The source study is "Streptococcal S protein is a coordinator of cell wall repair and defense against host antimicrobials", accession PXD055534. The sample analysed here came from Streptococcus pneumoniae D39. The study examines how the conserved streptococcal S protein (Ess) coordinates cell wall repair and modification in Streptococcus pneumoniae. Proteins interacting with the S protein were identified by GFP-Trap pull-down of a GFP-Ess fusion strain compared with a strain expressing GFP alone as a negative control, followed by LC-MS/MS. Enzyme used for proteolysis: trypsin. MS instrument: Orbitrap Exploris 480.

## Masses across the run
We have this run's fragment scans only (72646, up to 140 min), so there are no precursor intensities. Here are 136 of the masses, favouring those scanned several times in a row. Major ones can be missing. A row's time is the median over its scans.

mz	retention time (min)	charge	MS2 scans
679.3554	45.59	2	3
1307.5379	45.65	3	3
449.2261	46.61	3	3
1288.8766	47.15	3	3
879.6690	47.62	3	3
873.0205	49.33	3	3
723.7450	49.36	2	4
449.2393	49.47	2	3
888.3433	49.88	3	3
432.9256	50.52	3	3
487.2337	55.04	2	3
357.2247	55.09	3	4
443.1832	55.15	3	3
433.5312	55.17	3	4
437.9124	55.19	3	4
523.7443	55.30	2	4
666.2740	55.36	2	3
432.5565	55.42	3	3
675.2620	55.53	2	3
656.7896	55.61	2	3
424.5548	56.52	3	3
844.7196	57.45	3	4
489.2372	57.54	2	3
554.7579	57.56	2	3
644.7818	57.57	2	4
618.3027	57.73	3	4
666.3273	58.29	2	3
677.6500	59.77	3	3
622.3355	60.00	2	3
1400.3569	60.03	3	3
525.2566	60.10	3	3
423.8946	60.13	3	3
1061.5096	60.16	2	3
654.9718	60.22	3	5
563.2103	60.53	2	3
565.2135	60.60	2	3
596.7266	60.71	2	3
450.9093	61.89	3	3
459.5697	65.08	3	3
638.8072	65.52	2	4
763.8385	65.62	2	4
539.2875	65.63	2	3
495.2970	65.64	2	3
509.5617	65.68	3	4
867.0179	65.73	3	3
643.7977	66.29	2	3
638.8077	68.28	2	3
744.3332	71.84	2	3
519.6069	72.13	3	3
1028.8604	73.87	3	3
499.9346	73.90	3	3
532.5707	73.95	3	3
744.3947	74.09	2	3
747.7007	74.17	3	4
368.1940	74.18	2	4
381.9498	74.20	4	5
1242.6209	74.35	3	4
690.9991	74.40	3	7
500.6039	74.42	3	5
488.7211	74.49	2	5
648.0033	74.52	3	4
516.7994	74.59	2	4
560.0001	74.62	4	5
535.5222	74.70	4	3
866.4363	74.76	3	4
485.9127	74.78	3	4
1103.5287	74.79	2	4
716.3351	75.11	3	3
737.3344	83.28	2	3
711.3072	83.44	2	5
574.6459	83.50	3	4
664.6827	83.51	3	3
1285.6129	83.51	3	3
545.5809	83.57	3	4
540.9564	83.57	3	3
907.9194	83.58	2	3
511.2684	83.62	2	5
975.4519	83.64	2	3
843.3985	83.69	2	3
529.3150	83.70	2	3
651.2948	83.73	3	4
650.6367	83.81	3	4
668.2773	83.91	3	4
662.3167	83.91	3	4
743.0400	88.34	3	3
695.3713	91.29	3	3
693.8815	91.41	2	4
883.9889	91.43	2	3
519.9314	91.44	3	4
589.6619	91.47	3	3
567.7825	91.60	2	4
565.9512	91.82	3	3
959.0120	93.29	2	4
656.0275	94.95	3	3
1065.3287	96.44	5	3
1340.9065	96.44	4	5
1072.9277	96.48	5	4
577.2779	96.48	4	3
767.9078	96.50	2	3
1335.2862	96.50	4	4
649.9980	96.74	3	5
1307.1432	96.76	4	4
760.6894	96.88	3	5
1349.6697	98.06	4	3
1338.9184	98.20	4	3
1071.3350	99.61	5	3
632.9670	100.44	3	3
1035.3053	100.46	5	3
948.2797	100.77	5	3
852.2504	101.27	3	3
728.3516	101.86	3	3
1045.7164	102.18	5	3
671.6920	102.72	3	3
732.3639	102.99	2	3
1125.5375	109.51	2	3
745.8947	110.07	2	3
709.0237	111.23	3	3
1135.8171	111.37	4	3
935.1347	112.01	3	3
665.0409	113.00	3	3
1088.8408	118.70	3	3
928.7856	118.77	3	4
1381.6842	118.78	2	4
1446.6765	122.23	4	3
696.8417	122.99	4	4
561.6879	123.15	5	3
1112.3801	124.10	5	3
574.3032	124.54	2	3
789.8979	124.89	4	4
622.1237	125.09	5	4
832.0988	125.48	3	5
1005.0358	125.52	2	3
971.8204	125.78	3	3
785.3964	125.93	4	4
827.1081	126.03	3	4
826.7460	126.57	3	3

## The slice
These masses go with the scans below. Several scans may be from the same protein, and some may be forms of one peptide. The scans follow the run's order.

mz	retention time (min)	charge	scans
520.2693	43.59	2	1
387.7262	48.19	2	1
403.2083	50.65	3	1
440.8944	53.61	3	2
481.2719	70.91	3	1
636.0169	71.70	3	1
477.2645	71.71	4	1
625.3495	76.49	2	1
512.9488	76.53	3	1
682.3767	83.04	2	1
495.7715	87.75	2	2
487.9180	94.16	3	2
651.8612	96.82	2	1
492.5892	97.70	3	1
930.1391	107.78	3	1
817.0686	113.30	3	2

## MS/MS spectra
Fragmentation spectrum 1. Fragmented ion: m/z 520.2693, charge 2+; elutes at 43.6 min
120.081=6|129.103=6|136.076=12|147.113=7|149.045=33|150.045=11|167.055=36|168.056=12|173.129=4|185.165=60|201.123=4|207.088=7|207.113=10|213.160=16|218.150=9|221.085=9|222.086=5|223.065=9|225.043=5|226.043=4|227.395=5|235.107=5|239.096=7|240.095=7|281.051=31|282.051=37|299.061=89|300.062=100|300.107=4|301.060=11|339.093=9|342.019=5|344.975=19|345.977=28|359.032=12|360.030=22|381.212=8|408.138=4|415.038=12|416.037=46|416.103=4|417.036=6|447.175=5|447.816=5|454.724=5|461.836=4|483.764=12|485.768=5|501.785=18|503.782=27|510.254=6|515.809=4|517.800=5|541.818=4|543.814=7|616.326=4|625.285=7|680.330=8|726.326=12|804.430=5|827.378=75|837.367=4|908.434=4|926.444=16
Best candidate: IVTTDEYAK
Estimated probability: 0.99
Runners-up: none found
Matched peaks: [(147.113, "y1 +K"), (218.150, "y2 +A"), (381.212, "y3 +Y"), (510.254, "y4 +E"), (625.285, "y5 +D"), (726.326, "y6 +T"), (827.378, "y7 +T"), (926.444, "y8 +V"), (213.160, "b2 +IV"), (129.103, "y1-H2O"), (201.123, "y2-NH3"), (908.434, "y8-H2O"), (454.724, "y8-H2O^2"), (185.165, "a2"), (408.138, "int(DEY)"), (447.175, "int(TTDE)"), (136.076, "imm(Y)")]

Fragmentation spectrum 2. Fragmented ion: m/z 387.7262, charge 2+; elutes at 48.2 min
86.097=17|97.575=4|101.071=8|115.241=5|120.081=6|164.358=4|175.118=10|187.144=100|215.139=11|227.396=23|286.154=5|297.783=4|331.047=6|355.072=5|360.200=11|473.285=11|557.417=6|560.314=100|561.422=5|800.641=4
Best candidate: TLSLGQR
Estimated probability: 0.95
Runners-up: none found
Matched peaks: [(175.118, "y1 +R"), (360.200, "y3 +GQ"), (473.285, "y4 +L"), (560.314, "y5 +S"), (215.139, "b2 +TL"), (286.154, "y2-NH3"), (187.144, "a2"), (86.097, "imm(L/I)"), (101.071, "imm(Q)")]

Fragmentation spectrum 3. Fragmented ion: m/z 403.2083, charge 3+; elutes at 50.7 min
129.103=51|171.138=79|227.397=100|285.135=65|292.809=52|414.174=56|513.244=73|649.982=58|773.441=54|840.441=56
Best candidate: HFEVFTDKGK
Estimated probability: 0.75
Runners-up: none found
Matched peaks: [(285.135, "b2 +HF"), (414.174, "b3 +E"), (513.244, "b4 +V"), (129.103, "y1-H2O")]

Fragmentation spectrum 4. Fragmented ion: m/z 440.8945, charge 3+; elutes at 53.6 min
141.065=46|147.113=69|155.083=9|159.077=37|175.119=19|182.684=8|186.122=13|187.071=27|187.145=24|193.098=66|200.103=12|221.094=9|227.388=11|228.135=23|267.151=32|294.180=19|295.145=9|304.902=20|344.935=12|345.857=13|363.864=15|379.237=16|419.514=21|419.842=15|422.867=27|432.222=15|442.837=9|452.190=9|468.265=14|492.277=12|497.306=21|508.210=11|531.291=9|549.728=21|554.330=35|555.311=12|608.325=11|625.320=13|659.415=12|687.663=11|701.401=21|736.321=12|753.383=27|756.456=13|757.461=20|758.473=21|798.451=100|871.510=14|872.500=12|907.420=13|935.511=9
Best candidate: ADAQHPFGPGPVK
Estimated probability: 0.99
Runners-up: none found
Matched peaks: [(147.113, "y1 +K"), (497.306, "y5"), (554.330, "y6 +G"), (701.401, "y7 +F"), (798.451, "y8 +P"), (935.511, "y9 +H"), (625.320, "y12^2 +DAQ"), (187.071, "b2 +AD"), (159.077, "a2"), (452.190, "int(DAQH)")]

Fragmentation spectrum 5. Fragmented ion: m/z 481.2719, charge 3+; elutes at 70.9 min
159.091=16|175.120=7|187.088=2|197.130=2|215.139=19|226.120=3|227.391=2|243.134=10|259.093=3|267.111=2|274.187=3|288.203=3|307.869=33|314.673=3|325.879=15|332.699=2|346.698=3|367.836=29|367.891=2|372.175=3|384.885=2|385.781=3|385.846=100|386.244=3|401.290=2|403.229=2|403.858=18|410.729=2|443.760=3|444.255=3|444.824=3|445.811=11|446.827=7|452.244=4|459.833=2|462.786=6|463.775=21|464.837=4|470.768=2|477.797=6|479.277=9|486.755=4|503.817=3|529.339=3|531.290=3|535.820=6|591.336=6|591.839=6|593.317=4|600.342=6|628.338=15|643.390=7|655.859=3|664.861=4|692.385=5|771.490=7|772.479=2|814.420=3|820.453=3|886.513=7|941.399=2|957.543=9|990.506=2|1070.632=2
Best candidate: LEELADKNQLLR
Estimated probability: 0.99
Runners-up: none found
Matched peaks: [(175.120, "y1 +R"), (288.203, "y2 +L"), (401.290, "y3 +L"), (529.339, "y4 +Q"), (643.390, "y5 +N"), (771.490, "y6 +K"), (386.244, "y6^2"), (886.513, "y7 +D"), (443.760, "y7^2"), (957.543, "y8 +A"), (479.277, "y8^2"), (1070.632, "y9 +L"), (535.820, "y9^2"), (600.342, "y10^2 +E"), (664.861, "y11^2 +E"), (243.134, "b2 +LE"), (372.175, "b3 +E"), (470.768, "y8-NH3^2"), (591.336, "y10-H2O^2"), (655.859, "y11-H2O^2"), (215.139, "a2"), (591.839, "y10-H2O^2+i")]

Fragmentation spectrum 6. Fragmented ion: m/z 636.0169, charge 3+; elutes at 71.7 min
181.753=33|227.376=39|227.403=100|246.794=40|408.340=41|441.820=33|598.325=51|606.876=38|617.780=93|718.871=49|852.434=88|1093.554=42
Best candidate: IKEVTELAAVSGHEAPVR
Estimated probability: 0.60
Runners-up: none found
Matched peaks: [(852.434, "y8"), (1093.554, "y11 +AAV"), (718.871, "y14^2 +TEL"), (598.325, "y17^3 +KEV")]

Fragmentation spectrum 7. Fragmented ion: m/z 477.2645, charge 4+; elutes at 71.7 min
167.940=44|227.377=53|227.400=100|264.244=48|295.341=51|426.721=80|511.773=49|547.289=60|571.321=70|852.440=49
Best candidate: IKEVTELAAVSGHEAPVR
Estimated probability: 0.60
Runners-up: none found
Matched peaks: [(571.321, "y5"), (852.440, "y8 +SGH"), (426.721, "y8^2"), (511.773, "y10^2 +AV"), (547.289, "y11^2 +A")]

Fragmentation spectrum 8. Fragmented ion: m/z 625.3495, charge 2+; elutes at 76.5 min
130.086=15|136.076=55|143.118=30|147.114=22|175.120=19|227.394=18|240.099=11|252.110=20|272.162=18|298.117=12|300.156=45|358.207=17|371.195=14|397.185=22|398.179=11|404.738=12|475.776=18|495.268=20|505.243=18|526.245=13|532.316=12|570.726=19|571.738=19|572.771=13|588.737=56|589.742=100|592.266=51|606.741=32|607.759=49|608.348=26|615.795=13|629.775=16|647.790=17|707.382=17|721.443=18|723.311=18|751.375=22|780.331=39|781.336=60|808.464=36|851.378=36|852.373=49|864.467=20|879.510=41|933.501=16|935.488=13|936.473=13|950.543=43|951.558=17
Best candidate: ADIAASLLHNPK
Estimated probability: 0.99
Runners-up: none found
Matched peaks: [(147.114, "y1 +K"), (358.207, "y3 +NP"), (495.268, "y4 +H"), (608.348, "y5 +L"), (721.443, "y6 +L"), (808.464, "y7 +S"), (404.738, "y7^2"), (879.510, "y8 +A"), (950.543, "y9 +A"), (475.776, "y9^2"), (532.316, "y10^2 +I"), (300.156, "b3 +ADI"), (371.195, "b4 +A"), (130.086, "y1-NH3"), (933.501, "y9-NH3"), (272.162, "a3")]

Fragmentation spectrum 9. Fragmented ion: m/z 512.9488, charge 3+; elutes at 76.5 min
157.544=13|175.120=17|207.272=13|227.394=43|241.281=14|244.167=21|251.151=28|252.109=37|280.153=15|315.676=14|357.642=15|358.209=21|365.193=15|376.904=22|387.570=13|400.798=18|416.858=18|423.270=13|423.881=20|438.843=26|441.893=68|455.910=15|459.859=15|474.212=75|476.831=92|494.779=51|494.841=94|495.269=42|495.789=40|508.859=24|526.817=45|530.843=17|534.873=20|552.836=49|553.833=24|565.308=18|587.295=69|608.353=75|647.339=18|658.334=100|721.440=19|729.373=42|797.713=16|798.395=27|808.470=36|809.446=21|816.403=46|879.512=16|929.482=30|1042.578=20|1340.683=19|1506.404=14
Against scan 8, this peptide measures about 287.14 Da heavier. Shared peaks include that scan's y3, y4, y5, y6, y7 and y8. Moved by the same mass: scan 8's b3 to 587.295 (b5 here), b4 to 658.334 (b6 here).
Best candidate: MRADIAASLLHNPK
Estimated probability: 0.99
Runners-up: none found
Matched peaks: [(244.167, "y2 +PK"), (358.209, "y3 +N"), (495.269, "y4 +H"), (608.353, "y5 +L"), (721.440, "y6 +L"), (808.470, "y7 +S"), (879.512, "y8 +A"), (474.212, "b4"), (587.295, "b5 +I"), (658.334, "b6 +A"), (729.373, "b7 +A"), (365.193, "b7^2"), (816.403, "b8 +S"), (929.482, "b9 +L"), (1042.578, "b10 +L"), (647.339, "b12^2 +HN"), (798.395, "b8-H2O"), (251.151, "int(LH)"), (252.109, "int(HN)")]

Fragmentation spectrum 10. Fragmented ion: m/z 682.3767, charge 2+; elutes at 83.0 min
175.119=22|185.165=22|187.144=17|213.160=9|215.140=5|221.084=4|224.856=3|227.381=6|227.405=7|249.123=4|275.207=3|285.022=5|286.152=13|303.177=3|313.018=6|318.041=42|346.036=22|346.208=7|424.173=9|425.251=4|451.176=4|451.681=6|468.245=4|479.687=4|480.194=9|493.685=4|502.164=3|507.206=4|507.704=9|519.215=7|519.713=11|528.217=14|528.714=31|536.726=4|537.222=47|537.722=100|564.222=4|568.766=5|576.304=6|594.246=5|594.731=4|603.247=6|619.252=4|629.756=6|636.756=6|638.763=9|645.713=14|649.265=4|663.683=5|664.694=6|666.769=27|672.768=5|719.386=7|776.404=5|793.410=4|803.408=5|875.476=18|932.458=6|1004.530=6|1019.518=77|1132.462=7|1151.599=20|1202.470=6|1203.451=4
Best candidate: VIFEGVDITDKK
Estimated probability: 0.60
Runners-up: none found
Matched peaks: [(275.207, "y2 +KK"), (719.386, "y6"), (875.476, "y8 +GV"), (1004.530, "y9 +E"), (1151.599, "y10 +F"), (576.304, "y10^2"), (213.160, "b2 +VI"), (185.165, "a2")]

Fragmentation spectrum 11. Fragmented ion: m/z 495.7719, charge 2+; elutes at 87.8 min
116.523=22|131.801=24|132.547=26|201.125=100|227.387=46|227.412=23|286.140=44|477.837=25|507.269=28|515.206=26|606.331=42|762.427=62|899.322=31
Best candidate: DIGVVFGQR
Estimated probability: 0.99
Runners-up: none found
Matched peaks: [(507.269, "y4"), (606.331, "y5 +V"), (762.427, "y7 +GV"), (286.140, "b3 +DIG"), (201.125, "a2")]

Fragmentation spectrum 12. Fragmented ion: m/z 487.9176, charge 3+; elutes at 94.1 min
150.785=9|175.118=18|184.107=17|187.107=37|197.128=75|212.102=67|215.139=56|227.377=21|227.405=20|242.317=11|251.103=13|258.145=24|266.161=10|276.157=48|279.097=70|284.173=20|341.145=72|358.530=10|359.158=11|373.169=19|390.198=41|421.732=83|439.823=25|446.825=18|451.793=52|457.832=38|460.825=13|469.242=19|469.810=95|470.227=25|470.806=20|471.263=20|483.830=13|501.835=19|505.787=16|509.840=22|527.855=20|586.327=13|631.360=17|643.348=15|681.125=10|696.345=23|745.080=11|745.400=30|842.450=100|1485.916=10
Best candidate: EIYDVPNSLFHK
Estimated probability: 0.90
Runners-up: none found
Matched peaks: [(284.173, "y2 +HK"), (631.360, "y5 +SLF"), (745.400, "y6 +N"), (842.450, "y7 +P"), (421.732, "y7^2"), (471.263, "y8^2 +V"), (266.161, "y2-H2O"), (215.139, "a2"), (696.345, "int(PNSLFH)")]

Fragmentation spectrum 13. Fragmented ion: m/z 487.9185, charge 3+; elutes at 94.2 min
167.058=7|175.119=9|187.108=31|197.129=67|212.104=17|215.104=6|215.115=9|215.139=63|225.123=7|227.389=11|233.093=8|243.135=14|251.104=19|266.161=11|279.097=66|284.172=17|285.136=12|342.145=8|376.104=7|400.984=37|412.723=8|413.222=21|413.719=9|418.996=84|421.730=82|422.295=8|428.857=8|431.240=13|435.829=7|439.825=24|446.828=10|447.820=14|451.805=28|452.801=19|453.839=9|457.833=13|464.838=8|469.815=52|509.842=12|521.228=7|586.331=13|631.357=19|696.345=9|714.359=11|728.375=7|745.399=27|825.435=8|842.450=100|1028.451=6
Same precursor as scan 12 and at about the same time. Recurring here: that scan's y2, y5, y6, y7 and y7^2.
Best candidate: EIYDVPNSLFHK
Estimated probability: 0.99
Runners-up: none found
Matched peaks: [(284.172, "y2 +HK"), (431.240, "y3 +F"), (631.357, "y5 +SL"), (745.399, "y6 +N"), (842.450, "y7 +P"), (421.730, "y7^2"), (243.135, "b2 +EI"), (521.228, "b4 +YD"), (266.161, "y2-H2O"), (728.375, "y6-NH3"), (412.723, "y7-H2O^2"), (225.123, "b2-H2O"), (215.139, "a2"), (696.345, "int(PNSLFH)")]

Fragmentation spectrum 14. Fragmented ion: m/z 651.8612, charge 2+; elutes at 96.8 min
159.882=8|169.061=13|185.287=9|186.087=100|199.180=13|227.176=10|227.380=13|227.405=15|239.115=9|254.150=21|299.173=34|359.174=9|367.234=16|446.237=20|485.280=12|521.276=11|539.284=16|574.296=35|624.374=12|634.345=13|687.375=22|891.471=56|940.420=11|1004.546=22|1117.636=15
Best candidate: GQILGFIGANGAGK
Estimated probability: 0.90
Runners-up: none found
Matched peaks: [(446.237, "y5"), (574.296, "y7 +GA"), (687.375, "y8 +I"), (891.471, "y10 +GF"), (1004.546, "y11 +L"), (1117.636, "y12 +I"), (186.087, "b2 +GQ"), (299.173, "b3 +I"), (169.061, "b2-NH3"), (199.180, "int(IL-CO)"), (227.176, "int(IL)")]

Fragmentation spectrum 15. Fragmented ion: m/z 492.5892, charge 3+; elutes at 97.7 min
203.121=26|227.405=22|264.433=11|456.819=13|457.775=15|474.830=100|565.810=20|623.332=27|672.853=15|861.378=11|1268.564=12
Best candidate: MVDTDIEDIIRR
Estimated probability: 0.90
Runners-up: none found
Matched peaks: [(457.775, "y7^2"), (565.810, "y9^2 +TD"), (623.332, "y10^2 +D"), (672.853, "y11^2 +V"), (203.121, "a2")]

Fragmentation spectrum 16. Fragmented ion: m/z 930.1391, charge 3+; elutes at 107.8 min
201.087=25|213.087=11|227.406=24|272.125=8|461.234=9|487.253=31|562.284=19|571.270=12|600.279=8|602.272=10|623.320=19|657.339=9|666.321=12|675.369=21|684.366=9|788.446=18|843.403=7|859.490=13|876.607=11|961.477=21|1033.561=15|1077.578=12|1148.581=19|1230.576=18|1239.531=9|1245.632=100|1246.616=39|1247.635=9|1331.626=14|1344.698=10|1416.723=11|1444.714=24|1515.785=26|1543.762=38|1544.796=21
Best candidate: AEAESFGIRPGDTIVPDSSAILTANEK
Estimated probability: 0.99
Runners-up: none found
Matched peaks: [(461.234, "y4"), (562.284, "y5 +T"), (675.369, "y6 +L"), (788.446, "y7 +I"), (859.490, "y8 +A"), (1033.561, "y10 +SS"), (1148.581, "y11 +D"), (1245.632, "y12 +P"), (623.320, "y12^2"), (1344.698, "y13 +V"), (1077.578, "y21^2"), (201.087, "b2 +AE"), (272.125, "b3 +A"), (961.477, "b9"), (1230.576, "b12 +PGD"), (1331.626, "b13 +T"), (666.321, "b13^2"), (1444.714, "b14 +I"), (1543.762, "b15 +V"), (1515.785, "a15"), (213.087, "int(PD)"), (571.270, "int(PDSSAI)")]

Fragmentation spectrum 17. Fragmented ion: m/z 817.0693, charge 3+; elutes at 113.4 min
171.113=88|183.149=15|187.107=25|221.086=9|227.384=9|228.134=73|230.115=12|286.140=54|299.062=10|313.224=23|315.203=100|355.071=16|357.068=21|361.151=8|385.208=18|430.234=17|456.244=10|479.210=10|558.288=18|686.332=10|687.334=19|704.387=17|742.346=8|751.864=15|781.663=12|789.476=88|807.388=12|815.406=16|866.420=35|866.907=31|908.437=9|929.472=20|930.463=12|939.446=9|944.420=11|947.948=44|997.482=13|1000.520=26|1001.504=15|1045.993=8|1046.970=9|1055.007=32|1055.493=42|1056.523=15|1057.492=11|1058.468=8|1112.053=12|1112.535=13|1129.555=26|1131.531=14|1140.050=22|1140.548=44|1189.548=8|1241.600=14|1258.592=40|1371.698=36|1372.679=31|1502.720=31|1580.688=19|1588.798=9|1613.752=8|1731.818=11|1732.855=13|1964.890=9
Best candidate: AVGLDVYTQMLEEANKEQDPAK
Estimated probability: 0.99
Runners-up: none found
Matched peaks: [(315.203, "y3 +PAK"), (430.234, "y4 +D"), (558.288, "y5 +Q"), (687.334, "y6 +E"), (929.472, "y8 +NK"), (1000.520, "y9 +A"), (1129.555, "y10 +E"), (1258.592, "y11 +E"), (1371.698, "y12 +L"), (686.332, "y12^2"), (1502.720, "y13 +M"), (751.864, "y13^2"), (1731.818, "y15 +TQ"), (866.420, "y15^2"), (947.948, "y16^2 +Y"), (997.482, "y17^2 +V"), (1055.007, "y18^2 +D"), (1140.050, "y20^2 +GL"), (171.113, "b2 +AV"), (228.134, "b3 +G"), (456.244, "b5 +LD"), (1112.535, "y10-NH3"), (1613.752, "y14-NH3"), (807.388, "y14-NH3^2"), (939.446, "y16-NH3^2"), (1045.993, "y18-H2O^2"), (1131.531, "y20-NH3^2"), (930.463, "b9-NH3"), (230.115, "int(TQ)"), (286.140, "int(GLD)"), (385.208, "int(VGLD)"), (1140.548, "y20^2+i")]

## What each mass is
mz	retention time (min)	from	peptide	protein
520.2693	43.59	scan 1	IVTTDEYAK	aliB
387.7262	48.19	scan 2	TLSLGQR	ABC transporter, ATP-binding protein (A0A0H2ZNT7)
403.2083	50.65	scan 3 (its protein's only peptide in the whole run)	HFEVFTDKGK (uncertain)	Uncharacterized protein (A0A0H2ZNM8), if the peptide is right (rests on one peptide)
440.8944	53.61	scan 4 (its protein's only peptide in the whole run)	ADAQHPFGPGPVK	pepV (rests on one peptide)
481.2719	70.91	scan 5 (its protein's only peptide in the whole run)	LEELADKNQLLR	Extracellular protein (A0A0H2ZQX2) (rests on one peptide)
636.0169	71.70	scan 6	IKEVTELAAVSGHEAPVR (uncertain)	pepA, if the peptide is right
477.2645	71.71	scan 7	IKEVTELAAVSGHEAPVR (uncertain)	pepA, if the peptide is right
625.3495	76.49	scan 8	ADIAASLLHNPK	ABC transporter, ATP-binding protein (A0A0H2ZNT7)
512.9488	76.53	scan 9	MRADIAASLLHNPK	ABC transporter, ATP-binding protein (A0A0H2ZNT7)
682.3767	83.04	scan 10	VIFEGVDITDKK (uncertain)	Amino acid ABC transporter, ATP-binding protein (A0A0H2ZN99), if the peptide is right
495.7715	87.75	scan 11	DIGVVFGQR	ABC transporter, ATP-binding protein (A0A0H2ZNT7)
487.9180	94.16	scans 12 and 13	EIYDVPNSLFHK	ABC transporter, ATP-binding protein (A0A0H2ZNT7)
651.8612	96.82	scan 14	GQILGFIGANGAGK	ABC transporter, ATP-binding protein (A0A0H2ZNT7)
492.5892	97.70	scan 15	MVDTDIEDIIRR	ABC transporter, ATP-binding protein (A0A0H2ZNT7)
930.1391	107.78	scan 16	AEAESFGIRPGDTIVPDSSAILTANEK	pepA
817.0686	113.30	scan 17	AVGLDVYTQMLEEANKEQDPAK	aliB

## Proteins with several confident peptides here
- Scans 1 and 17: 2 peptides of Oligopeptide-binding protein AliB (aliB, P0A4G0). These scans cover residues 538-559 and 619-627 of its 652 residues.
- Scans 2, 8, 9, 11, 12, 13, 14 and 15: 7 peptides of ABC transporter, ATP-binding protein (SPD_0554, A0A0H2ZNT7). These scans cover residues 50-63, 98-106, 124-135, 156-176 and 313-324 of its 330 residues.